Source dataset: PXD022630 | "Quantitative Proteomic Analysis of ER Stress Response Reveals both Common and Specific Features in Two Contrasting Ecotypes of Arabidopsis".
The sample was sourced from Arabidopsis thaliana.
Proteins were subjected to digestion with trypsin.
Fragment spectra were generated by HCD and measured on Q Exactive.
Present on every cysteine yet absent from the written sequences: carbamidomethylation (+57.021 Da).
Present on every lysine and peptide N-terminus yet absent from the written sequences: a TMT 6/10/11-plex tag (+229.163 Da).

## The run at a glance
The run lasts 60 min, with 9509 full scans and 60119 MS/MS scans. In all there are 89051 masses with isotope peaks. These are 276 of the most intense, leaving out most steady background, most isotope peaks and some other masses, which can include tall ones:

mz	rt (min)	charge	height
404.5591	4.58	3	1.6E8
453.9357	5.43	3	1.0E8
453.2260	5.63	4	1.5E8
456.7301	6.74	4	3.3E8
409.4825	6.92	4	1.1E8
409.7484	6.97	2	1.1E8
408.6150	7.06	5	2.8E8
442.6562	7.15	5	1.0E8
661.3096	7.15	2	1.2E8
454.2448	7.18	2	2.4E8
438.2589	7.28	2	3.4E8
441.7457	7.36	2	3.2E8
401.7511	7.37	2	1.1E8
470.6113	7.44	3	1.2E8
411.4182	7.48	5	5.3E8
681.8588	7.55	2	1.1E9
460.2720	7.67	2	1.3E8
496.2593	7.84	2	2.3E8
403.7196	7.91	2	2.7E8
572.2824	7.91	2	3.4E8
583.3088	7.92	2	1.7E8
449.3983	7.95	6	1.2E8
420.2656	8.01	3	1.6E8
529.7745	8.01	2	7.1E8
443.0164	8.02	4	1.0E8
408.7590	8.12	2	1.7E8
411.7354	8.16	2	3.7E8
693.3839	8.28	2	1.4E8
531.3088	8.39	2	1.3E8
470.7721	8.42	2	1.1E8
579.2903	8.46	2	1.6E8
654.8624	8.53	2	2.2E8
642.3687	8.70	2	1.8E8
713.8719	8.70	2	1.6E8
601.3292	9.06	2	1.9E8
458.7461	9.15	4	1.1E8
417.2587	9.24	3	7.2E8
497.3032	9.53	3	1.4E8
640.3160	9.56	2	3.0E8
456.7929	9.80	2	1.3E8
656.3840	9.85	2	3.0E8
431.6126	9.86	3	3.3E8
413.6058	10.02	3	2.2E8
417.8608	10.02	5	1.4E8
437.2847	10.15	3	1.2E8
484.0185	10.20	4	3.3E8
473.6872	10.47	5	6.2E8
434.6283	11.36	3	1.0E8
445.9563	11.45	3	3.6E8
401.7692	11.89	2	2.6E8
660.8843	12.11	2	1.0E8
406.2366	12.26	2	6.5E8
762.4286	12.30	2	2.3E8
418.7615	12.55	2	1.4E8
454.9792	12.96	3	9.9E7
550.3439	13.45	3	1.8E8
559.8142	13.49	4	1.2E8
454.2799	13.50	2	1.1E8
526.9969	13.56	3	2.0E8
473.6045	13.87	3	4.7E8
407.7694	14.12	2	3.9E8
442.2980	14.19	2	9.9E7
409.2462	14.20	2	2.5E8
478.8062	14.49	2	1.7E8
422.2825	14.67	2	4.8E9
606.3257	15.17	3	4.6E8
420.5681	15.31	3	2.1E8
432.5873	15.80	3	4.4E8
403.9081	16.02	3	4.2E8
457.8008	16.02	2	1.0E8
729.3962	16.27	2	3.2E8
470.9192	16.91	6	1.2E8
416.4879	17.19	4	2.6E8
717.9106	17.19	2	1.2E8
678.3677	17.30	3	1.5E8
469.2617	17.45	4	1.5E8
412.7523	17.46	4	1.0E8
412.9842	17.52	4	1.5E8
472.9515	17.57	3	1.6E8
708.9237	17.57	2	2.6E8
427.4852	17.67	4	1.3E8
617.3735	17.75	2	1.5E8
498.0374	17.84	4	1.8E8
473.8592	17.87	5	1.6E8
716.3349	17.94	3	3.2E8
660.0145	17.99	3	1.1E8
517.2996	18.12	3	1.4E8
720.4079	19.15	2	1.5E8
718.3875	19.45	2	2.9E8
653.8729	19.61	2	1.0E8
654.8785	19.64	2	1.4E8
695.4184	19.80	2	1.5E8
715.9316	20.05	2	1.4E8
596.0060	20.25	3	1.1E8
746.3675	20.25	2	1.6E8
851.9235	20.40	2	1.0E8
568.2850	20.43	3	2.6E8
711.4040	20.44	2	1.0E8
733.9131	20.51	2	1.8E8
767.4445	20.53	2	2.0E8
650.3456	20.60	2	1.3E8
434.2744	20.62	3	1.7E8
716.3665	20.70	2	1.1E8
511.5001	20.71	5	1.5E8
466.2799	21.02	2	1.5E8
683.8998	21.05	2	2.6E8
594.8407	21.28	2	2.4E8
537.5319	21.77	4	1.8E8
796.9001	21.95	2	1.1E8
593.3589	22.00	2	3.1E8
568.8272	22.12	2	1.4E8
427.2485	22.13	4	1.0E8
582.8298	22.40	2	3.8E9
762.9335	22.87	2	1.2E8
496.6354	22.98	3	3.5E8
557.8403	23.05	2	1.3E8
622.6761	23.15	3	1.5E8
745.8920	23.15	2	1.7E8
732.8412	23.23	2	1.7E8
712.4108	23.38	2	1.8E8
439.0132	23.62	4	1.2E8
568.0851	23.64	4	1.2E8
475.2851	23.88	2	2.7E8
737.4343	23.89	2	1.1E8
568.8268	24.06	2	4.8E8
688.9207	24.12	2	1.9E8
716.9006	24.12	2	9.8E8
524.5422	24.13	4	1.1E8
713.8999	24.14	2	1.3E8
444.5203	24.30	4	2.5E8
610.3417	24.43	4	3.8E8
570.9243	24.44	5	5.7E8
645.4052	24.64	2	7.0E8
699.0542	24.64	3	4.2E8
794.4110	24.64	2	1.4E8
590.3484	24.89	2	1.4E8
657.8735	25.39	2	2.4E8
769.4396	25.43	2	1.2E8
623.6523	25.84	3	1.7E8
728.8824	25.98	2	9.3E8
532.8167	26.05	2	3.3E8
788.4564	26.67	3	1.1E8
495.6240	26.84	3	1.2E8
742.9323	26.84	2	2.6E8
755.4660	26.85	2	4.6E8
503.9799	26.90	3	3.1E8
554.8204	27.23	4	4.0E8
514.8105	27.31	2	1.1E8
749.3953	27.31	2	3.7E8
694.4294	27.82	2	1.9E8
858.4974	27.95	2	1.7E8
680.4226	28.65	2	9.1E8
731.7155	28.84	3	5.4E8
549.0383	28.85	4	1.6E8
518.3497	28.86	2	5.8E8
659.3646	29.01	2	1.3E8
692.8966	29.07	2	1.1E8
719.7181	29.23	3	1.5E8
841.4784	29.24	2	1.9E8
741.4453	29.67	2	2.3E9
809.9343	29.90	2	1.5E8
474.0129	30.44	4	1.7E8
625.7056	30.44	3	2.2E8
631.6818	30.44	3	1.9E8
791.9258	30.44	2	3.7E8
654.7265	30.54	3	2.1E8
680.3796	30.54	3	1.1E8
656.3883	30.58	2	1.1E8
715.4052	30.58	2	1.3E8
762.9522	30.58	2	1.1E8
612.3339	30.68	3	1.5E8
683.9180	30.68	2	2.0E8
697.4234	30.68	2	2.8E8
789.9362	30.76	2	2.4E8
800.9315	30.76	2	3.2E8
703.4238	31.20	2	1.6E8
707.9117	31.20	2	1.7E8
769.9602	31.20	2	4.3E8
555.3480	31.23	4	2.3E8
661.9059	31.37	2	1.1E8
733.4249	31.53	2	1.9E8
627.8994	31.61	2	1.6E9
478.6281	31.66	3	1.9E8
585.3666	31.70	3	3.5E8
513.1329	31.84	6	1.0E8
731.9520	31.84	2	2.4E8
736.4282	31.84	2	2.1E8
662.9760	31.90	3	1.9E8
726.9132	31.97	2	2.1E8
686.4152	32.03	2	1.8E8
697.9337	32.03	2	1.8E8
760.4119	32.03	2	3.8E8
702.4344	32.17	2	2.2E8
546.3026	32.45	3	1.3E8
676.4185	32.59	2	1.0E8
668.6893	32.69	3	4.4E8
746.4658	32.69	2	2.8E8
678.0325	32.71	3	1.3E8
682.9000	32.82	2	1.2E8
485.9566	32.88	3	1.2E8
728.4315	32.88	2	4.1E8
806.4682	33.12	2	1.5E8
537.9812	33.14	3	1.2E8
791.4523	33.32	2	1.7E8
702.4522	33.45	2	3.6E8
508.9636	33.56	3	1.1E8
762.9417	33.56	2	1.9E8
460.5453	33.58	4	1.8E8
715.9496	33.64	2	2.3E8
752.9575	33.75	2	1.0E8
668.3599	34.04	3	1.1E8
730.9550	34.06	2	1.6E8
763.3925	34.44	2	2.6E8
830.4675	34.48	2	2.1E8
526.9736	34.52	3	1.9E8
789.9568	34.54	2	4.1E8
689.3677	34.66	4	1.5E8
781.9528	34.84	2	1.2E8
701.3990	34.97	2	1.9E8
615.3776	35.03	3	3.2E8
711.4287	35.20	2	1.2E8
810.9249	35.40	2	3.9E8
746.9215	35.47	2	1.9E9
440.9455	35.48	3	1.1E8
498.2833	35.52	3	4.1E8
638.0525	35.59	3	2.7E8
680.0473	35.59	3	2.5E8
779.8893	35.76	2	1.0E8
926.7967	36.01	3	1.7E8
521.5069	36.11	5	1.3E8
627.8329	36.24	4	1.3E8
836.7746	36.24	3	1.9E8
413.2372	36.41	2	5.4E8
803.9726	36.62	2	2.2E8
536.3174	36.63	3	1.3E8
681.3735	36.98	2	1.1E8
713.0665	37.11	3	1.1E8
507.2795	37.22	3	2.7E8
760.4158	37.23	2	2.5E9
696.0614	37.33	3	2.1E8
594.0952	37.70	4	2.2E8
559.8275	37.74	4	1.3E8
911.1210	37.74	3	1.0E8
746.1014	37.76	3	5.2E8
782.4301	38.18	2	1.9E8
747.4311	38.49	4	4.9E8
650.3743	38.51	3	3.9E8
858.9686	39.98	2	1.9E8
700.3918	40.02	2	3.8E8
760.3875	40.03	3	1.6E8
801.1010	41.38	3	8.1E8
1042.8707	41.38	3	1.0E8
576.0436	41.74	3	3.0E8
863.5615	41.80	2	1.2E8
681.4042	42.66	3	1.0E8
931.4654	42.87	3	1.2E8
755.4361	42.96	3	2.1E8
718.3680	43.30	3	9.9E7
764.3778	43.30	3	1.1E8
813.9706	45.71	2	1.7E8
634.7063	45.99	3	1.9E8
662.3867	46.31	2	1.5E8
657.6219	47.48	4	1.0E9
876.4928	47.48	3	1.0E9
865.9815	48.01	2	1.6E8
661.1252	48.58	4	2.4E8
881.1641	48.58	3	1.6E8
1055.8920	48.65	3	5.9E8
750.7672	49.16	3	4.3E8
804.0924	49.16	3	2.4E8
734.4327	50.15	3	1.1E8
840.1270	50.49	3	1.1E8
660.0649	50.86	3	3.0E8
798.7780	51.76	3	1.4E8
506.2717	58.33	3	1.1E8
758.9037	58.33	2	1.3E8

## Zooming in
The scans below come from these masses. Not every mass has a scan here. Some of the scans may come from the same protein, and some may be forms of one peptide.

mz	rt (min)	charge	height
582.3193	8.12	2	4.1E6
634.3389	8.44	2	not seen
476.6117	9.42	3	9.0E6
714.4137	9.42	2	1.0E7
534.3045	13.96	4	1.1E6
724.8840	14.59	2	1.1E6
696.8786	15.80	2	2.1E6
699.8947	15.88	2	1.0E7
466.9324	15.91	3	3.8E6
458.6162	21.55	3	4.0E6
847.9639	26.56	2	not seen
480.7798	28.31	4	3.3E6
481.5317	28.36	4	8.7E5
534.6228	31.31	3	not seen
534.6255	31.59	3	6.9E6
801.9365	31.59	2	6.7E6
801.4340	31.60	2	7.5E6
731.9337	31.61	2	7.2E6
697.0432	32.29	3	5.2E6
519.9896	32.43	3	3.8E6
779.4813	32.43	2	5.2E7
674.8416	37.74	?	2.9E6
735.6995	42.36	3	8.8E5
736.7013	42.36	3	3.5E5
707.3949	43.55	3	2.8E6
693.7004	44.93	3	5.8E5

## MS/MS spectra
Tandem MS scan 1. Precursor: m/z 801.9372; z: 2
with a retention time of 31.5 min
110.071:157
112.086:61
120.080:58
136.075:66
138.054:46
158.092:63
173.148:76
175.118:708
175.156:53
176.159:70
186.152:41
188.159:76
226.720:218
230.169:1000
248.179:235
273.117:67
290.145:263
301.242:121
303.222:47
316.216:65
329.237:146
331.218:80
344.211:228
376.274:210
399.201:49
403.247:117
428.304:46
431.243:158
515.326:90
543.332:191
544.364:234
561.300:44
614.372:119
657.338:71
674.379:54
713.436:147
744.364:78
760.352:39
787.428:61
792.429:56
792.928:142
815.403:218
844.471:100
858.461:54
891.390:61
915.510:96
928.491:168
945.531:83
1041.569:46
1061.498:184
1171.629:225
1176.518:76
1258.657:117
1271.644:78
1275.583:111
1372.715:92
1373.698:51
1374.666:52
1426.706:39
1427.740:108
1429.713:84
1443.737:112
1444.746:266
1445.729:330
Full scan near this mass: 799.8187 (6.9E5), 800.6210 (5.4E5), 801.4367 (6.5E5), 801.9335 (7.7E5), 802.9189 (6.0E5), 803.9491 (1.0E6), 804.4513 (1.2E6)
Identified fragments: 175.118 (y1 +R) | 290.145 (y2 +D) | 561.300 (y5 +SAI) | 674.379 (y6 +I) | 945.531 (y9 +SAI) | 1171.629 (y11 +PE) | 1258.657 (y12 +S) | 344.211 (b1 +N) | 431.243 (b2 +S) | 657.338 (b4 +PE) | 744.364 (b5 +S) | 815.403 (b6 +A) | 928.491 (b7 +I) | 1041.569 (b8 +I) | 1427.740 (b12) | 158.092 (y1-17) | 273.117 (y2-17) | 316.216 (a1) | 403.247 (a2) | 792.429 (precursor-18^2) | 792.928 (precursor-17^2) | 112.086 (imm. R-17) | 230.169 (whole tag)
Ranked matches:
* NSPESAIISAIDR via the M+1 peak, 0.99

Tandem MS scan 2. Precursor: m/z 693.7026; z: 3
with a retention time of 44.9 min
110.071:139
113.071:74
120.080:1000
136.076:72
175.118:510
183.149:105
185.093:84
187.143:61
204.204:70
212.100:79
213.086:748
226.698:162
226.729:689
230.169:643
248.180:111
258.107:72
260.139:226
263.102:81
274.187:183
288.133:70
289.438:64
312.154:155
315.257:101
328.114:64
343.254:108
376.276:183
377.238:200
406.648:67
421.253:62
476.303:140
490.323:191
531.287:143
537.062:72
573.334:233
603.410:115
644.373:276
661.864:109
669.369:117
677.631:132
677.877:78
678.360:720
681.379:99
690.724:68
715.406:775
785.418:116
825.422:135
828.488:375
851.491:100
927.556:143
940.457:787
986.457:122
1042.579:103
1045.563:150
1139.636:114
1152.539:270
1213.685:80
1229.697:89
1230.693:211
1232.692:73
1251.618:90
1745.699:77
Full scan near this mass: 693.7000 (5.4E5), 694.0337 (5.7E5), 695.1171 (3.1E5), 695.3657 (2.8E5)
Identified fragments: 175.118 (y1 +R) | 274.187 (y2 +V) | 531.287 (y4 +QE) | 644.373 (y5 +I) | 715.406 (y6 +A) | 828.488 (y7 +I) | 927.556 (y8 +V) | 1042.579 (y9 +D) | 1139.636 (y10 +P) | 377.238 (b1 +F) | 476.303 (b2 +V) | 678.360 (b4 +SD) | 825.422 (b5 +F) | 940.457 (b6 +D) | 1152.539 (b8 +PD) | 1251.618 (b9 +V) | 185.093 (int(DP-28)) | 213.086 (int(DP)) | 258.107 (int(QE)) | 263.102 (int(DF)) | 312.154 (int(PDV)) | 328.114 (int(DPD)) | 120.080 (imm. F) | 230.169 (whole tag)
Ranked matches:
* FVSDFDPDVIAIQEVR, 0.99

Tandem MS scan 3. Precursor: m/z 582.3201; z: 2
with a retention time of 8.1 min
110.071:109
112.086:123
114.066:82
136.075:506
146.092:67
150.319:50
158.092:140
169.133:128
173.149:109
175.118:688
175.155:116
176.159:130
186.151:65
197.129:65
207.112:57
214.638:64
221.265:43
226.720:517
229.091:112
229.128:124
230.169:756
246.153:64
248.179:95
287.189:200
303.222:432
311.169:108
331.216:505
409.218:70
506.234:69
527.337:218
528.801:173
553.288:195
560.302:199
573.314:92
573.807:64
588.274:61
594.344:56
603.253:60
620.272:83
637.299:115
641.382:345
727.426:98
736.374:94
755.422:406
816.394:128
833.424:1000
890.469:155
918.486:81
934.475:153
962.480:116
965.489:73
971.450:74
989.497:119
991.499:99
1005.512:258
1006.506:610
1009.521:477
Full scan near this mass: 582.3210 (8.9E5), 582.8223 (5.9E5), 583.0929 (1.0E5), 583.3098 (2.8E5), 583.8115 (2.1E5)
Identified fragments: 175.118 (y1 +R) | 246.153 (y2 +A) | 409.218 (y3 +Y) | 637.299 (y5 +NN) | 736.374 (y6 +V) | 833.424 (y7 +P) | 331.216 (b1 +T) | 527.337 (b3 +PV) | 641.382 (b4 +N) | 755.422 (b5 +N) | 918.486 (b6 +Y) | 158.092 (y1-17) | 229.128 (y2-17) | 506.234 (y4-17) | 620.272 (y5-17) | 816.394 (y7-17) | 303.222 (a1) | 727.426 (a5) | 573.314 (precursor-18^2) | 573.807 (precursor-17^2) | 169.133 (int(PV-28)) | 197.129 (int(PV)) | 229.091 (int(NN)) | 311.169 (int(PVN)) | 588.274 (int(PVNNY)) | 112.086 (imm. R-17) | 136.075 (imm. Y) | 230.169 (whole tag)
Ranked matches:
* TPVNNYAR, 0.99

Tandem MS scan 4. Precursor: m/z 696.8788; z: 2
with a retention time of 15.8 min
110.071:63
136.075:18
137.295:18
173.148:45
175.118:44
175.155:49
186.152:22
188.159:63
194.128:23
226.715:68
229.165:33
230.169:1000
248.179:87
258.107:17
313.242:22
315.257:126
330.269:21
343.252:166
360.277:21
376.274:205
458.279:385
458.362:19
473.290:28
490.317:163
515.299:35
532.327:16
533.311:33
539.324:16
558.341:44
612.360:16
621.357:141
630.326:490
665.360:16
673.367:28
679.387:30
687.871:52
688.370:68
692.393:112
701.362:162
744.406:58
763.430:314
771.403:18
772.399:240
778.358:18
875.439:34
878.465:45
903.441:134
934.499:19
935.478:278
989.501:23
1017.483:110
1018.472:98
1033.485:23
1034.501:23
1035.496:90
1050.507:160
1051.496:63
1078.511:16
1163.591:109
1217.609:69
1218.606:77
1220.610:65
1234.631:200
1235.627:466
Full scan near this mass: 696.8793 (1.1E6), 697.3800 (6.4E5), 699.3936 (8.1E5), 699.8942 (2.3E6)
Identified fragments: 376.274 (y1 +K) | 490.317 (y2 +N) | 621.357 (y3 +M) | 692.393 (y4 +A) | 763.430 (y5 +A) | 878.465 (y6 +D) | 935.478 (y7 +G) | 1050.507 (y8 +D) | 343.252 (b1 +L) | 458.279 (b2 +D) | 515.299 (b3 +G) | 630.326 (b4 +D) | 701.362 (b5 +A) | 772.399 (b6 +A) | 903.441 (b7 +M) | 1017.483 (b8 +N) | 473.290 (y2-17) | 1033.485 (y8-17) | 315.257 (a1) | 673.367 (a5) | 744.406 (a6) | 875.439 (a7) | 989.501 (a8) | 687.871 (precursor-18^2) | 688.370 (precursor-17^2) | 258.107 (int(DAA)) | 230.169 (whole tag) | 1018.472 (b8 isotope) | 1034.501 (y8-17 isotope) | 1051.496 (y8 isotope)
Ranked matches:
* LDGDAAMNK, 0.99

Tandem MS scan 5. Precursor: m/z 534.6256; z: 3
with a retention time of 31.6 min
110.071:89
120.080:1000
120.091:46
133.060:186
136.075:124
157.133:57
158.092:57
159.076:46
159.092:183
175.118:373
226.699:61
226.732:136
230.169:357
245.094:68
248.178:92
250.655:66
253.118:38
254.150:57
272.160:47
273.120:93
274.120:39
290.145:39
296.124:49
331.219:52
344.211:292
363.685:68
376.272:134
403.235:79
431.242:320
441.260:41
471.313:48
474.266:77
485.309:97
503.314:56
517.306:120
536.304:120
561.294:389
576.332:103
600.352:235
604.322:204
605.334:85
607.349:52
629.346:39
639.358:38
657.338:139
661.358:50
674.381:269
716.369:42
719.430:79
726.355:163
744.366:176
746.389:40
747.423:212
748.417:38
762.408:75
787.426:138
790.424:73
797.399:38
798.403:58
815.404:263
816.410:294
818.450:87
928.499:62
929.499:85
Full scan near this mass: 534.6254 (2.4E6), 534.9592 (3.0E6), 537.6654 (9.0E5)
Identified fragments: 175.118 (y1 +R) | 290.145 (y2 +D) | 403.235 (y3 +I) | 474.266 (y4 +A) | 561.294 (y5 +S) | 674.381 (y6 +I) | 344.211 (b1 +N) | 431.242 (b2 +S) | 657.338 (b4 +PE) | 744.366 (b5 +S) | 815.404 (b6 +A) | 928.499 (b7 +I) | 158.092 (y1-17) | 273.120 (y2-17) | 726.355 (b5-18) | 797.399 (b6-18) | 629.346 (a4) | 716.369 (a5) | 254.150 (int(SAI-18)) | 272.160 (int(SAI)) | 230.169 (whole tag) | 274.120 (y2-17 isotope)
Ranked matches:
* NSPESAIISAIDR, 0.99

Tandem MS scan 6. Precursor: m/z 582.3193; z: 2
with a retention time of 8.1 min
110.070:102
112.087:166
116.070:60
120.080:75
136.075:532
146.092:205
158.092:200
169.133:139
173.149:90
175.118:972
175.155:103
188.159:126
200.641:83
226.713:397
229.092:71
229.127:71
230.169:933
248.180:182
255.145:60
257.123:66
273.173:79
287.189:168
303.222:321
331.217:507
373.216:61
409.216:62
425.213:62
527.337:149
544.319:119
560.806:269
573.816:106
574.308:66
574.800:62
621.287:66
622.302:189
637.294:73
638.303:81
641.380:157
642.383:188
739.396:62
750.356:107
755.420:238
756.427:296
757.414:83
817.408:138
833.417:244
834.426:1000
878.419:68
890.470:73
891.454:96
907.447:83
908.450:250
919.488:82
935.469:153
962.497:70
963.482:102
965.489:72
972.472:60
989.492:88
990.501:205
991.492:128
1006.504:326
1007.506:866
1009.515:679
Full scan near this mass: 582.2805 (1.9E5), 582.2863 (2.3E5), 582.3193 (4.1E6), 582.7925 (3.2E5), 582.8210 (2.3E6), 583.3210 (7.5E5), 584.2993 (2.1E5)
Same precursor as scan 3 and at about the same time. Recurring here: scan 3's b1, b3, b4, b5, y1, y3, y5 and y7.
Identified fragments: 175.118 (y1 +R) | 409.216 (y3 +YA) | 637.294 (y5 +NN) | 833.417 (y7 +PV) | 331.217 (b1 +T) | 527.337 (b3 +PV) | 641.380 (b4 +N) | 755.420 (b5 +N) | 158.092 (y1-17) | 229.127 (y2-17) | 303.222 (a1) | 573.816 (precursor-17^2) | 425.213 (int(PVNN)) | 112.087 (imm. R-17) | 136.075 (imm. Y) | 230.169 (whole tag) | 574.308 (precursor-17^2 isotope) | 574.800 (precursor-17^2 2nd isotope)
Ranked matches:
* TPVNNYAR, 0.99
Apparently also in the isolation window: YNDQQLR/2 at m/z 583.31, with 544.319 (y4) | 622.302 (b3) | 750.356 (b4) | 878.419 (b5) | 991.492 (b6)

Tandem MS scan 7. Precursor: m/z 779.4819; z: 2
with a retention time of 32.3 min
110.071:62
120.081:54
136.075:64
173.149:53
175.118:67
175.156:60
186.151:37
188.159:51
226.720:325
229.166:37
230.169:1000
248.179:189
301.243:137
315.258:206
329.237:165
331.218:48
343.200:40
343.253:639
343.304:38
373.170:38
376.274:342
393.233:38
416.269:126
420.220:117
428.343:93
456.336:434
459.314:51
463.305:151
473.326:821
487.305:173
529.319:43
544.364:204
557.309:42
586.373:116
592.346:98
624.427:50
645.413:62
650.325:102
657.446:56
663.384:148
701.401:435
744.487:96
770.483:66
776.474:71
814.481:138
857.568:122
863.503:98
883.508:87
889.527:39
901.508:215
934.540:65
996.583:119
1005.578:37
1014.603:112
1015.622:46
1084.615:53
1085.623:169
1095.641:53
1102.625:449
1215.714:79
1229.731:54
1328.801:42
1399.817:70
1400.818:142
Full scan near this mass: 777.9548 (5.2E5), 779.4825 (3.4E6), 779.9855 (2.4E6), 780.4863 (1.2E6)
Identified fragments: 376.274 (y1 +K) | 473.326 (y2 +P) | 544.364 (y3 +A) | 657.446 (y4 +L) | 857.568 (y6 +LS) | 1229.731 (y10) | 329.237 (b1 +V) | 416.269 (b2 +S) | 487.305 (b3 +A) | 586.373 (b4 +V) | 701.401 (b5 +D) | 814.481 (b6 +L) | 901.508 (b7 +S) | 1014.603 (b8 +L) | 883.508 (b7-18) | 996.583 (b8-18) | 301.243 (a1) | 459.314 (a3) | 770.483 (precursor-18^2) | 373.170 (int(SAVD)) | 230.169 (whole tag) | 1015.622 (b8 isotope)
Ranked matches:
* VSAVDLSLAPK, 0.99

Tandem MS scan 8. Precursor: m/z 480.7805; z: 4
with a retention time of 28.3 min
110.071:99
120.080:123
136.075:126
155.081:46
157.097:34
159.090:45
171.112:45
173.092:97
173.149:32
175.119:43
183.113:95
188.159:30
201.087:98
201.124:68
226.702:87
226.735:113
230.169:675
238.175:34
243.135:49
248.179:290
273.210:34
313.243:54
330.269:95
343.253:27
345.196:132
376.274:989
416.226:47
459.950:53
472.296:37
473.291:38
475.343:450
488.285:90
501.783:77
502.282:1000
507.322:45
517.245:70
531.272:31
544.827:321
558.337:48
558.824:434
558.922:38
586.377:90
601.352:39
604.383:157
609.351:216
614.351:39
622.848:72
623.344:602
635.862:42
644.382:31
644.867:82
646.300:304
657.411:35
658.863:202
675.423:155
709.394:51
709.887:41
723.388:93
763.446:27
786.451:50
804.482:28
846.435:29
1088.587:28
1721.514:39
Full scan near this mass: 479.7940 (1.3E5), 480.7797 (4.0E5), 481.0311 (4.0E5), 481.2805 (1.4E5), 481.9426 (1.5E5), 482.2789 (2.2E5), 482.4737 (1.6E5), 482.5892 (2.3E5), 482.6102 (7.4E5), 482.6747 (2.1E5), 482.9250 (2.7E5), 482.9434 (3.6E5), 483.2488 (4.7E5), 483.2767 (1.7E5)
Identified fragments: 376.274 (y1 +K) | 475.343 (y2 +V) | 238.175 (y2^2) | 604.383 (y3 +E) | 675.423 (y4 +A) | 345.196 (b1 +D) | 531.272 (b2 +W) | 646.300 (b3 +D) | 502.282 (b4^2 +K) | 558.824 (b5^2 +L) | 623.344 (b6^2 +E) | 658.863 (b7^2 +A) | 723.388 (b8^2 +E) | 586.377 (y3-18) | 657.411 (y4-18) | 786.451 (y5-18) | 173.092 (int(EA-28)) | 201.087 (int(EA)) | 243.135 (int(LE)) | 473.291 (int(DK)) | 159.090 (imm. W) | 230.169 (whole tag)
Ranked matches:
* DWDKLEAEVK, 0.99

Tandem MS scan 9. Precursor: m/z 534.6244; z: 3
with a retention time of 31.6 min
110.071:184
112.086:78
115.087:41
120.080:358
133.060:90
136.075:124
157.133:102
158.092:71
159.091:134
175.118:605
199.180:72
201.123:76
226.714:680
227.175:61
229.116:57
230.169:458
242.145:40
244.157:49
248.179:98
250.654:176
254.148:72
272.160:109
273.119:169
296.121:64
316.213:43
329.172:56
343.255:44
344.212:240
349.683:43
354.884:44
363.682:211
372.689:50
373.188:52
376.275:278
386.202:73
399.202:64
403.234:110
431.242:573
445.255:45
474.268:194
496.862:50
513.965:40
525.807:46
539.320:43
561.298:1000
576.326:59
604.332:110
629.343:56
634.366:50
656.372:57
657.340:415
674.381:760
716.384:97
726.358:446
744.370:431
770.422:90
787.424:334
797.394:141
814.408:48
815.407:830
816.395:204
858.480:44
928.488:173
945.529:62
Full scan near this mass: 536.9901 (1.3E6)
Same precursor as scan 5 and at about the same time. The peaks in common include that scan's b5, b6, b7, y1, y3, y4, y5 and y6.
Identified fragments: 175.118 (y1 +R) | 403.234 (y3 +ID) | 474.268 (y4 +A) | 561.298 (y5 +S) | 674.381 (y6 +I) | 945.529 (y9 +SAI) | 344.212 (b1 +N) | 431.242 (b2 +S) | 657.340 (b4 +PE) | 744.370 (b5 +S) | 815.407 (b6 +A) | 928.488 (b7 +I) | 158.092 (y1-17) | 273.119 (y2-17) | 386.202 (y3-17) | 656.372 (y6-18) | 726.358 (b5-18) | 797.394 (b6-18) | 316.213 (a1) | 629.343 (a4) | 716.384 (a5) | 199.180 (int(II-28)) | 201.123 (int(IS)) | 227.175 (int(II)) | 229.116 (int(ID)) | 254.148 (int(SAI-18)) | 272.160 (int(SAI)) | 112.086 (imm. R-17) | 230.169 (whole tag)
Ranked matches:
* NSPESAIISAIDR, 0.99

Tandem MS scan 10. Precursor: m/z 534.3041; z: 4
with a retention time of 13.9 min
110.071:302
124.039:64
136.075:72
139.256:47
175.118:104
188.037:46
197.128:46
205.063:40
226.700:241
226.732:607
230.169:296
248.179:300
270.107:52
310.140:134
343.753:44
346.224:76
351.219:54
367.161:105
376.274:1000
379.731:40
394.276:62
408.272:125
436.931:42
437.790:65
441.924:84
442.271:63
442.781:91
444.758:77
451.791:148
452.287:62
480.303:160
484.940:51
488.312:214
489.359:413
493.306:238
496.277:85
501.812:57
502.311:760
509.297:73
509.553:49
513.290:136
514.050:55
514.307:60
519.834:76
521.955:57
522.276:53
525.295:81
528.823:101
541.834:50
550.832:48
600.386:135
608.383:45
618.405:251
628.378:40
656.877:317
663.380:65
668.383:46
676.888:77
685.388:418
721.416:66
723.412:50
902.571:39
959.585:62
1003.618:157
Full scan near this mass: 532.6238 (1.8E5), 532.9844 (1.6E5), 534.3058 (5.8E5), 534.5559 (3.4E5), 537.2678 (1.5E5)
Identified fragments: 376.274 (y1 +K) | 489.359 (y2 +L) | 618.405 (y3 +E) | 343.753 (b2^2 +KV) | 408.272 (b3^2 +E) | 902.571 (b4 +S) | 451.791 (b4^2) | 1003.618 (b5 +T) | 502.311 (b5^2) | 550.832 (b6^2 +P) | 656.877 (b8^2 +PD) | 685.388 (b9^2 +G) | 600.386 (y3-18) | 442.781 (b4-18^2) | 493.306 (b5-18^2) | 541.834 (b6-18^2) | 205.063 (int(GM(ox))) | 270.107 (int(PDG)) | 310.140 (int(PPD)) | 367.161 (int(PPDG)) | 230.169 (whole tag) | 452.287 (b4^2 isotope)
Ranked matches:
* KVESTPPDGM(ox)ELK, 0.99

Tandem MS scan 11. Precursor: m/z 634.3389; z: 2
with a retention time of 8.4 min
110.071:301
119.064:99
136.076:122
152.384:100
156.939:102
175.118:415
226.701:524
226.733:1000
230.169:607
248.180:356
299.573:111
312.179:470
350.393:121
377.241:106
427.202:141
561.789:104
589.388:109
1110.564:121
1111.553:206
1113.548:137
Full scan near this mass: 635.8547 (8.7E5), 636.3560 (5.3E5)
Identified fragments: 175.118 (y1 +R) | 312.179 (y2 +H) | 427.202 (y3 +D) | 377.241 (b1 +F) | 589.388 (b3 +IV) | 110.071 (imm. H) | 230.169 (whole tag)
Ranked matches:
* FIVHDDHR, 0.90

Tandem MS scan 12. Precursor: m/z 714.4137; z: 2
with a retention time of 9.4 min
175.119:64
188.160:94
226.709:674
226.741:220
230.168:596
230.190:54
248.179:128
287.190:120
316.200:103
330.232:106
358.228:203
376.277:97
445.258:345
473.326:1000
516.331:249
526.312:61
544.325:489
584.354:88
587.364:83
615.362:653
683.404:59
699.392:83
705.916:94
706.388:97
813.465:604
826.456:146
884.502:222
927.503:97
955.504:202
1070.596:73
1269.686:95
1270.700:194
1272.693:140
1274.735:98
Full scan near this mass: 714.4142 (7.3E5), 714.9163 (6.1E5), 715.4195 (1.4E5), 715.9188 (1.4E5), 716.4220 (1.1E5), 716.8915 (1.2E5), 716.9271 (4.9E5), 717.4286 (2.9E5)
Identified fragments: 376.277 (y1 +K) | 473.326 (y2 +P) | 813.465 (y5 +PNE) | 884.502 (y6 +A) | 1070.596 (y8 +SV) | 287.190 (b1 +G) | 358.228 (b2 +A) | 445.258 (b3 +S) | 544.325 (b4 +V) | 615.362 (b5 +A) | 826.456 (b7 +PN) | 955.504 (b8 +E) | 584.354 (y3-18) | 699.392 (y4-17) | 526.312 (b4-18) | 330.232 (a2) | 516.331 (a4) | 587.364 (a5) | 927.503 (a8) | 230.168 (whole tag)
Ranked matches:
* GASVAPNEPK, 0.99

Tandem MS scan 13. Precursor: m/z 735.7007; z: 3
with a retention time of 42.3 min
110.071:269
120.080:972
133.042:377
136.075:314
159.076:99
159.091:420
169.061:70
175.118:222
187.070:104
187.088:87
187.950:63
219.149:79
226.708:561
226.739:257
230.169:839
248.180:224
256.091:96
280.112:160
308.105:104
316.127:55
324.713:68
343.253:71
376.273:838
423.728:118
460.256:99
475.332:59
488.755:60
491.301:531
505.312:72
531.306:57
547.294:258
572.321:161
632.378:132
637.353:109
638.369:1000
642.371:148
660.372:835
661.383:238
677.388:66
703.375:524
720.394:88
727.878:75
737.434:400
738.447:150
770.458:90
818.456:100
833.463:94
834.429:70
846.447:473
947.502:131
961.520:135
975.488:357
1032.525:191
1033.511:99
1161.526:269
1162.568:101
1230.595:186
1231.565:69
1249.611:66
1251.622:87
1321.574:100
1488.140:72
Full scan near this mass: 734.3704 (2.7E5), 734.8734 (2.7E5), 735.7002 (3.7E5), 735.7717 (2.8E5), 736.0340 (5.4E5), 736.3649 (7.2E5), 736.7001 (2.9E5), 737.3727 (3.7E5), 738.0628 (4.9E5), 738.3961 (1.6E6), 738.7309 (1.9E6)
Identified fragments: 376.273 (y1 +K) | 491.301 (y2 +D) | 638.369 (y3 +F) | 737.434 (y4 +V) | 1230.595 (y8) | 460.256 (b2 +TE) | 547.294 (b3 +S) | 660.372 (b4 +L) | 846.447 (b5 +W) | 975.488 (b6 +E) | 1032.525 (b7 +G) | 1321.574 (b9 +EC) | 720.394 (y4-17) | 642.371 (b4-18) | 632.378 (a4) | 818.456 (a5) | 947.502 (a6) | 159.076 (int(EG-28)) | 169.061 (int(EG-18)) | 187.070 (int(EG)) | 280.112 (int(CF-28)) | 308.105 (int(CF)) | 316.127 (int(WE)) | 120.080 (imm. F) | 133.042 (imm. C(cam)) | 159.091 (imm. W) | 230.169 (whole tag) | 661.383 (b4 isotope) | 738.447 (y4 isotope) | 1033.511 (b7 isotope)
Ranked matches:
* TESLWEGECFVFDK, 0.99

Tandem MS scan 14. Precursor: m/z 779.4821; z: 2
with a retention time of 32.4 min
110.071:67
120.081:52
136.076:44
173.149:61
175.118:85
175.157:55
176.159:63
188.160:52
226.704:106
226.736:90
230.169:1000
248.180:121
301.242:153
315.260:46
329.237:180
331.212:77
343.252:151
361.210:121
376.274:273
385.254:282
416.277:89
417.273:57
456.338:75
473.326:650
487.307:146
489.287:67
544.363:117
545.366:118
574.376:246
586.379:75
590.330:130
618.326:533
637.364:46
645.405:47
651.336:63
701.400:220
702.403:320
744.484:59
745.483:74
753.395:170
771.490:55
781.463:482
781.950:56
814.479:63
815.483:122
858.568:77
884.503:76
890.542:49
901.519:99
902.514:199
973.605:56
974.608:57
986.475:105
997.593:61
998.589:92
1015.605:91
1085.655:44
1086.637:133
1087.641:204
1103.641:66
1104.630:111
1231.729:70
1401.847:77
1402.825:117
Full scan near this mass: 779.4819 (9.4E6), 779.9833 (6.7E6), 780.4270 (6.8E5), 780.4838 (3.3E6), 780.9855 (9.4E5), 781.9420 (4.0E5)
The same precursor as scan 7 and at about the same time. The peaks in common include scan 7's b3, b4, b5, b6, b7, y1, y2 and y3.
Identified fragments: 376.274 (y1 +K) | 473.326 (y2 +P) | 544.363 (y3 +A) | 744.484 (y5 +SL) | 329.237 (b1 +V) | 416.277 (b2 +S) | 487.307 (b3 +A) | 586.379 (b4 +V) | 701.400 (b5 +D) | 814.479 (b6 +L) | 901.519 (b7 +S) | 301.242 (a1) | 230.169 (whole tag)
Ranked matches:
* VSAVDLSLAPK, 0.99

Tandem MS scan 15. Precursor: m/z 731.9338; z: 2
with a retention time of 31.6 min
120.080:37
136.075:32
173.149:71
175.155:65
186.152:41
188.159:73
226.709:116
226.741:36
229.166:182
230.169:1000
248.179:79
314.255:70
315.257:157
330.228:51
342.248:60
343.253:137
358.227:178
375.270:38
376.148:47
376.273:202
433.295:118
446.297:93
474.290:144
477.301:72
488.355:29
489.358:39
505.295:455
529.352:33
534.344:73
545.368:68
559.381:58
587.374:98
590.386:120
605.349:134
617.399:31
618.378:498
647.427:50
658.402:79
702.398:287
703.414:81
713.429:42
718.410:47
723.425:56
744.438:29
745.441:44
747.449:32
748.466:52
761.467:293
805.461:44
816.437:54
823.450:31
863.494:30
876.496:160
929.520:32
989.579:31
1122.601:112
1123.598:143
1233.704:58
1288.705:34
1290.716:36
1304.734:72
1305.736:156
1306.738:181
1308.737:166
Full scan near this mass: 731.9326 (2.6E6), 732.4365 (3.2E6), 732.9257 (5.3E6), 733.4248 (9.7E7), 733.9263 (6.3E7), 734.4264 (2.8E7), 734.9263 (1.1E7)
Identified fragments: 376.273 (y1 +K) | 433.295 (y2 +G) | 658.402 (y4 +PQ) | 745.441 (y5 +S) | 605.349 (b3 +FLD) | 805.461 (b5 +IS) | 723.425 (precursor-17^2) | 120.080 (imm. F) | 230.169 (whole tag)
Ranked matches:
* FLDISPQGK, 0.90
Apparently also in the isolation window: LMLNDAISK/2 at m/z 731.94, with 474.290 (b2) | 587.374 (b3) | 647.427 (y4) | 816.437 (b5) | 876.496 (y6) | 989.579 (y7)

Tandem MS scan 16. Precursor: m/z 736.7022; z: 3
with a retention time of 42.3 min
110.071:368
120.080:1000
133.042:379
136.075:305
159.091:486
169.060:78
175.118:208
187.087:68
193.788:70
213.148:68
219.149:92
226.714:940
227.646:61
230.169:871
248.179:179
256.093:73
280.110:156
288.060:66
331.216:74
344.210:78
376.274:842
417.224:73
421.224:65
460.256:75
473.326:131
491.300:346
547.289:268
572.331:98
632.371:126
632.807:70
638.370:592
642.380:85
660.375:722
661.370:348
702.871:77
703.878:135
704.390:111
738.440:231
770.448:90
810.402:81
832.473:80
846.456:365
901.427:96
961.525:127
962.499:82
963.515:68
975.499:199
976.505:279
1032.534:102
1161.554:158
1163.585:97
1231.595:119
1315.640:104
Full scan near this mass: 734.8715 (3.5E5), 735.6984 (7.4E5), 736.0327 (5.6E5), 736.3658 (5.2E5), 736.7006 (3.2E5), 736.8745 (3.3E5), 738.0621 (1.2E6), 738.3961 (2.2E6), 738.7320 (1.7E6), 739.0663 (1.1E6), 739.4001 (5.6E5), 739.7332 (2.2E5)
Identified fragments: 376.274 (y1 +K) | 491.300 (y2 +D) | 638.370 (y3 +F) | 331.216 (b1 +T) | 460.256 (b2 +E) | 547.289 (b3 +S) | 660.375 (b4 +L) | 846.456 (b5 +W) | 975.499 (b6 +E) | 1161.554 (b8 +GE) | 632.371 (a4) | 120.080 (imm. F) | 133.042 (imm. C(cam)) | 159.091 (imm. W) | 230.169 (whole tag) | 661.370 (b4 isotope) | 976.505 (b6 isotope)
Ranked matches:
* TESLWEGECFVFDK via the M+3 peak, 0.99

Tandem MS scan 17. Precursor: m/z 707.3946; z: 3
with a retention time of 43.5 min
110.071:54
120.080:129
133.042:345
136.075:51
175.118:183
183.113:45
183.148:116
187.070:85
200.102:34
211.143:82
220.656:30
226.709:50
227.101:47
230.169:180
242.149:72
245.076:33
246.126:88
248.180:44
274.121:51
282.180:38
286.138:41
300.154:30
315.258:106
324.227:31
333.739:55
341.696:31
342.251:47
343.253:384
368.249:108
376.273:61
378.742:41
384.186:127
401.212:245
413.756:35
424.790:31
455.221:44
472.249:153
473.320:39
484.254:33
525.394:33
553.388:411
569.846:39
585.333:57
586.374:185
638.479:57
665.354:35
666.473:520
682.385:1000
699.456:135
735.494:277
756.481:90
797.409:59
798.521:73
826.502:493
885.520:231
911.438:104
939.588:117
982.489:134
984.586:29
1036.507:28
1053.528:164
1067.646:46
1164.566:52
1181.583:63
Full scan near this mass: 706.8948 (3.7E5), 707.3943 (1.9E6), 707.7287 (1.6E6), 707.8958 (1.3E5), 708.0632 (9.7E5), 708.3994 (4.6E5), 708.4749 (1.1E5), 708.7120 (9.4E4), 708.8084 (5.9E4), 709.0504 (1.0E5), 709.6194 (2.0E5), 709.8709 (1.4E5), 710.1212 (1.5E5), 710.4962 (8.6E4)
Identified fragments: 175.118 (y1 +R) | 401.212 (y3 +PE) | 472.249 (y4 +A) | 585.333 (y5 +I) | 682.385 (y6 +P) | 341.696 (y6^2) | 797.409 (y7 +D) | 982.489 (y9 +AN) | 1053.528 (y10 +A) | 1181.583 (y11 +Q) | 343.253 (b1 +I) | 553.388 (b3 +PL) | 666.473 (b4 +L) | 826.502 (b5 +C) | 939.588 (b6 +I) | 1067.646 (b7 +Q) | 384.186 (y3-17) | 455.221 (y4-17) | 665.354 (y6-17) | 1036.507 (y10-17) | 1164.566 (y11-17) | 315.258 (a1) | 525.394 (a3) | 638.479 (a4) | 183.148 (int(PL-28)) | 200.102 (int(QA)) | 211.143 (int(PL)) | 227.101 (int(PE)) | 242.149 (int(IQ)) | 246.126 (int(LC-28)) | 274.121 (int(LC)) | 282.180 (int(PIA)) | 324.227 (int(PLL)) | 484.254 (int(PLLC)) | 133.042 (imm. C(cam)) | 230.169 (whole tag)
Ranked matches:
* IPLLCIQAANDPIAPER, 0.99

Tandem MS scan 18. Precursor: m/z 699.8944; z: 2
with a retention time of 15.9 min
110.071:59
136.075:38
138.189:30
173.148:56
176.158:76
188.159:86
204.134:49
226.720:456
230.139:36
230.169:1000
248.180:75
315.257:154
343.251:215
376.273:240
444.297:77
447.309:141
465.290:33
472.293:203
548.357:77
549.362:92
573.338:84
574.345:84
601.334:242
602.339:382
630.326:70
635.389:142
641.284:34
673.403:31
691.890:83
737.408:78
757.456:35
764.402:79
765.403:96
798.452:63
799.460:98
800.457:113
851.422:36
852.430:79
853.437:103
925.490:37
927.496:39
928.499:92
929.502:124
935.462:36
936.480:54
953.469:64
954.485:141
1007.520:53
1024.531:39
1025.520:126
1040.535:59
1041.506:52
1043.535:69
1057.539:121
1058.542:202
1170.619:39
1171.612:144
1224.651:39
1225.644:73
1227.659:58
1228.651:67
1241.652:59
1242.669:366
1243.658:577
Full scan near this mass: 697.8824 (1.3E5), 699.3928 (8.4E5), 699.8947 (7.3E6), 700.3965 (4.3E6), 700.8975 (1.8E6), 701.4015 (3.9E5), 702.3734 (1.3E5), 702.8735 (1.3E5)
Identified fragments: 376.273 (y1 +K) | 447.309 (y2 +A) | 548.357 (y3 +T) | 635.389 (y4 +S) | 798.452 (y5 +Y) | 927.496 (y6 +E) | 343.251 (b1 +L) | 472.293 (b2 +E) | 601.334 (b3 +E) | 764.402 (b4 +Y) | 851.422 (b5 +S) | 315.257 (a1) | 444.297 (a2) | 573.338 (a3) | 136.075 (imm. Y) | 230.169 (whole tag)
Ranked matches:
* LEEYSTAK, 0.99

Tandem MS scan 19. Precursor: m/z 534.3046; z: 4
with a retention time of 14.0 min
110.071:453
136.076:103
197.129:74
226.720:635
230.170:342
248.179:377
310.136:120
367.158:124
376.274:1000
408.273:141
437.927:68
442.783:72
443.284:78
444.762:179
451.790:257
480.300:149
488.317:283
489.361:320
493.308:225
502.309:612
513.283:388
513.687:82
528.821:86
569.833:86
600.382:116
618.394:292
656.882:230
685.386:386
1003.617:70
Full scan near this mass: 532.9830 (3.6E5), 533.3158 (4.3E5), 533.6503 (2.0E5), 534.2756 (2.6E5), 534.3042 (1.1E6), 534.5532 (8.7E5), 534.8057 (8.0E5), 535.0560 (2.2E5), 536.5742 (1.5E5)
The same precursor as scan 10 and at about the same time. The peaks in common include that scan's b4^2, b5, b5^2, b8^2, b9^2, y1, y2 and y3.
Identified fragments: 376.274 (y1 +K) | 489.361 (y2 +L) | 618.394 (y3 +E) | 408.273 (b3^2 +KVE) | 451.790 (b4^2 +S) | 1003.617 (b5 +T) | 502.309 (b5^2) | 656.882 (b8^2 +PPD) | 685.386 (b9^2 +G) | 600.382 (y3-18) | 442.783 (b4-18^2) | 443.284 (b4-17^2) | 493.308 (b5-18^2) | 310.136 (int(PPD)) | 367.158 (int(PPDG)) | 230.170 (whole tag)
Ranked matches:
* KVESTPPDGM(ox)ELK, 0.99

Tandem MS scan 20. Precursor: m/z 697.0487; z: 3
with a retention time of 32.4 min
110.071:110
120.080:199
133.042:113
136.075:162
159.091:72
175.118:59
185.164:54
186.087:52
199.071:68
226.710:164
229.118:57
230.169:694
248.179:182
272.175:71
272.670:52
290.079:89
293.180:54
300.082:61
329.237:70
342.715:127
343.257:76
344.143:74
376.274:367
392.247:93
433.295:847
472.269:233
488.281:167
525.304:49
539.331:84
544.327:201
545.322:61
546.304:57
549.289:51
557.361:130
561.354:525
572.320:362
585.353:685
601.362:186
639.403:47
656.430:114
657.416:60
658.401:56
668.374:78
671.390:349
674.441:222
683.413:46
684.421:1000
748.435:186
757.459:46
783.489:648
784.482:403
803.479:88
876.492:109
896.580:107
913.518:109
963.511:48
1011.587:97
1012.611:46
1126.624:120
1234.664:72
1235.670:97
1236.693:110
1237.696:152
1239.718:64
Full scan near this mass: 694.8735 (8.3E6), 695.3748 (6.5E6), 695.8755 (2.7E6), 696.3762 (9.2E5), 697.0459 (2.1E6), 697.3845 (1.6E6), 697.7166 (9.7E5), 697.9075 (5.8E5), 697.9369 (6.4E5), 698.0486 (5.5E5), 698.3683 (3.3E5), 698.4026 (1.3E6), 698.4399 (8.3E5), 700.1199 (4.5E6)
Identified fragments: 376.274 (y1 +K) | 433.295 (y2 +G) | 561.354 (y3 +Q) | 674.441 (y4 +L) | 803.479 (y5 +E) | 963.511 (y6 +C) | 472.269 (b3 +GAN) | 585.353 (b4 +L) | 684.421 (b5 +V) | 783.489 (b6 +V) | 896.580 (b7 +L) | 1126.624 (b9 +DD) | 544.327 (y3-17) | 272.670 (y3-17^2) | 656.430 (y4-18) | 657.416 (y4-17) | 557.361 (a4) | 186.087 (int(AN)) | 229.118 (int(LD)) | 290.079 (int(CE)) | 344.143 (int(LDD)) | 133.042 (imm. C(cam)) | 230.169 (whole tag) | 545.322 (y3-17 isotope) | 784.482 (b6 isotope)
Ranked matches:
* GANLVVLDDCELQGK, 0.99

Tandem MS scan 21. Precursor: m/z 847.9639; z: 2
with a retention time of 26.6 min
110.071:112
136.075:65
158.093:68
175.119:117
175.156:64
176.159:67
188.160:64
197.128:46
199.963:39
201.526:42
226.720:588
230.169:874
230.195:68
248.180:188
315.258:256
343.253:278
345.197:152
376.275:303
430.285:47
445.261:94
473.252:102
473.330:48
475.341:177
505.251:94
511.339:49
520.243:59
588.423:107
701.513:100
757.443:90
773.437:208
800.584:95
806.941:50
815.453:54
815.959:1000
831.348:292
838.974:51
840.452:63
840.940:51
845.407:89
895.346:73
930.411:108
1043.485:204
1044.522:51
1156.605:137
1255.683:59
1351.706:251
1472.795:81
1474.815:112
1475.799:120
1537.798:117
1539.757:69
Identified fragments: 376.275 (y1 +K) | 475.341 (y2 +V) | 588.423 (y3 +L) | 701.513 (y4 +L) | 800.584 (y5 +V) | 345.197 (b1 +D) | 473.252 (b2 +Q) | 895.346 (b5 +M(ox)CD) | 831.348 (b5-64) | 930.411 (b6-64) | 445.261 (a2) | 815.959 (precursor-64^2) | 838.974 (precursor-18^2) | 230.169 (whole tag)
Ranked matches:
* DQM(ox)CDVLLVK, 0.95

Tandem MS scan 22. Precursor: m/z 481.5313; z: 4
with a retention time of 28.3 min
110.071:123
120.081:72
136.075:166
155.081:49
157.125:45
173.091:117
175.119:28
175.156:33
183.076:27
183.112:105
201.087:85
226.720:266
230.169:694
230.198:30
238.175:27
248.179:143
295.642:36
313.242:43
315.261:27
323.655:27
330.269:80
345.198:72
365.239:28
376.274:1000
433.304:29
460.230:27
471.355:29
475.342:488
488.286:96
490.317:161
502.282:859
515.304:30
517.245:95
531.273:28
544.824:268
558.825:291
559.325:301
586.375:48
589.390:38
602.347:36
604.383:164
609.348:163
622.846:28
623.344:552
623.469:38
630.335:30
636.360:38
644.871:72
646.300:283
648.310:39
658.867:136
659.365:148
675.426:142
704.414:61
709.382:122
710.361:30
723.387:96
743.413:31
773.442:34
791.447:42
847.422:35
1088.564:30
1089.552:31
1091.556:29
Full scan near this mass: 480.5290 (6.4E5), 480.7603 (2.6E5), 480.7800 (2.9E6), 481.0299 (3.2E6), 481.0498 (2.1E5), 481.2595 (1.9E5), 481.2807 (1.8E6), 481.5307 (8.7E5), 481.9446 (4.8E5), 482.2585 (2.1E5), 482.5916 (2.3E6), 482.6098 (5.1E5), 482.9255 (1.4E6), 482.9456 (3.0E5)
Identified fragments: 376.274 (y1 +K) | 475.342 (y2 +V) | 238.175 (y2^2) | 604.383 (y3 +E) | 675.426 (y4 +A) | 345.198 (b1 +D) | 531.273 (b2 +W) | 646.300 (b3 +D) | 502.282 (b4^2 +K) | 558.825 (b5^2 +L) | 623.344 (b6^2 +E) | 658.867 (b7^2 +A) | 723.387 (b8^2 +E) | 586.375 (y3-18) | 173.091 (int(EA-28)) | 183.076 (int(EA-18)) | 201.087 (int(EA)) | 471.355 (int(KL)) | 659.365 (int(WDK)) | 230.169 (whole tag) | 559.325 (b5^2 isotope)
Ranked matches:
* DWDKLEAEVK via the M+3 peak, 0.99

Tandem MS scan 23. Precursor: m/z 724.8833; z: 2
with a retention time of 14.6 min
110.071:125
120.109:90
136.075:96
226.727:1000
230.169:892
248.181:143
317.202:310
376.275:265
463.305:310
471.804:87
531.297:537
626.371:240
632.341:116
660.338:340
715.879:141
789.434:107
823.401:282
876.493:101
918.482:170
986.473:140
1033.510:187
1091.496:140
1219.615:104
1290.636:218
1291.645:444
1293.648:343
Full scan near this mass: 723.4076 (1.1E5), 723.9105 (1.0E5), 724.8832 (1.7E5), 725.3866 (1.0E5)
Identified fragments: 376.275 (y1 +K) | 463.305 (y2 +S) | 626.371 (y3 +Y) | 789.434 (y4 +Y) | 918.482 (y5 +E) | 1033.510 (y6 +D) | 317.202 (b1 +S) | 531.297 (b3 +VD) | 660.338 (b4 +E) | 823.401 (b5 +Y) | 986.473 (b6 +Y) | 632.341 (a4) | 715.879 (precursor-18^2) | 136.075 (imm. Y) | 230.169 (whole tag)
Ranked matches:
* SVDEYYSK, 0.99

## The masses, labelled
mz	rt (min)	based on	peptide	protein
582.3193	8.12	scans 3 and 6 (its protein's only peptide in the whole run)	TPVNNYAR	SPR1 (rests on one peptide)
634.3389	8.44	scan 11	FIVHDDHR	hypothetical protein (A0A7G2E8A5)
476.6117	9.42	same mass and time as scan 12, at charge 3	GASVAPNEPK	SGT1B
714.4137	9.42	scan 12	GASVAPNEPK	SGT1B
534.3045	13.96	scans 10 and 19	KVESTPPDGM(ox)ELK	SGT1B
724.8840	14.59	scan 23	SVDEYYSK	hypothetical protein (A0A7G2EVQ0)
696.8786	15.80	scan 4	LDGDAAMNK	SGT1B
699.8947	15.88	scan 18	LEEYSTAK	SGT1B
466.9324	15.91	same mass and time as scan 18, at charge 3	LEEYSTAK	SGT1B
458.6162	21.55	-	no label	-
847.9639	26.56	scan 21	DQM(ox)CDVLLVK	hypothetical protein (A0A7G2E8A5)
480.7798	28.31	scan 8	DWDKLEAEVK	SGT1B (or a close relative)
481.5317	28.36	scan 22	DWDKLEAEVK via the M+3 peak	SGT1B (or a close relative)
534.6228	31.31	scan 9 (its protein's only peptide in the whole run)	NSPESAIISAIDR	AT5G14540 protein (B9DHK3) (rests on one peptide)
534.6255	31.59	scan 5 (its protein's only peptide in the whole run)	NSPESAIISAIDR	AT5G14540 protein (B9DHK3) (rests on one peptide)
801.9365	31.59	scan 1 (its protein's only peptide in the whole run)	NSPESAIISAIDR via the M+1 peak	AT5G14540 protein (B9DHK3) (rests on one peptide)
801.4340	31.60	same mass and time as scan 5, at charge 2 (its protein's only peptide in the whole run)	NSPESAIISAIDR	AT5G14540 protein (B9DHK3) (rests on one peptide)
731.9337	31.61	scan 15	FLDISPQGK	DHAR1
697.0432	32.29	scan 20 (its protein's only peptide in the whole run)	GANLVVLDDCELQGK	P-type Ca(2+) transporter (A0A654FKQ8) (rests on one peptide)
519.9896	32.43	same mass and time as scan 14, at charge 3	VSAVDLSLAPK	DHAR1
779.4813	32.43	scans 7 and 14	VSAVDLSLAPK	DHAR1
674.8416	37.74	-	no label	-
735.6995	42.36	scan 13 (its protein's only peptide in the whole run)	TESLWEGECFVFDK	STR7 (rests on one peptide)
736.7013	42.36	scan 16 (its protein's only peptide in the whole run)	TESLWEGECFVFDK via the M+3 peak	STR7 (rests on one peptide)
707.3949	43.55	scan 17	IPLLCIQAANDPIAPER	hypothetical protein (A0A7G2EVQ0)
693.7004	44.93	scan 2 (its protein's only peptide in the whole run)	FVSDFDPDVIAIQEVR	hypothetical protein (A0A7G2EW72) (rests on one peptide)

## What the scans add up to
- Scans 4, 8, 10, 12, 18, 19 and 22: 5 peptides of Protein SGT1 homolog B (SGT1B, Q9SUT5). These scans cover residues 83-90, 96-105, 277-286, 294-302 and 342-354 of its 358 residues. 1 of the peptides could also come from a close relative.
- Scans 7, 14 and 15: 2 peptides of Glutathione S-transferase DHAR1, mitochondrial (DHAR1, Q9FWR4). These scans cover residues 51-59 and 147-157 of its 213 residues.
- Scans 11 and 21: 2 peptides of hypothetical protein (AT9943_LOCUS5795, A0A7G2E8A5). These scans cover residues 101-118 of its 185 residues.
- Scans 17 and 23: 2 peptides of hypothetical protein (AT9943_LOCUS13278, A0A7G2EVQ0). These scans cover residues 415-422 and 434-450 of its 521 residues.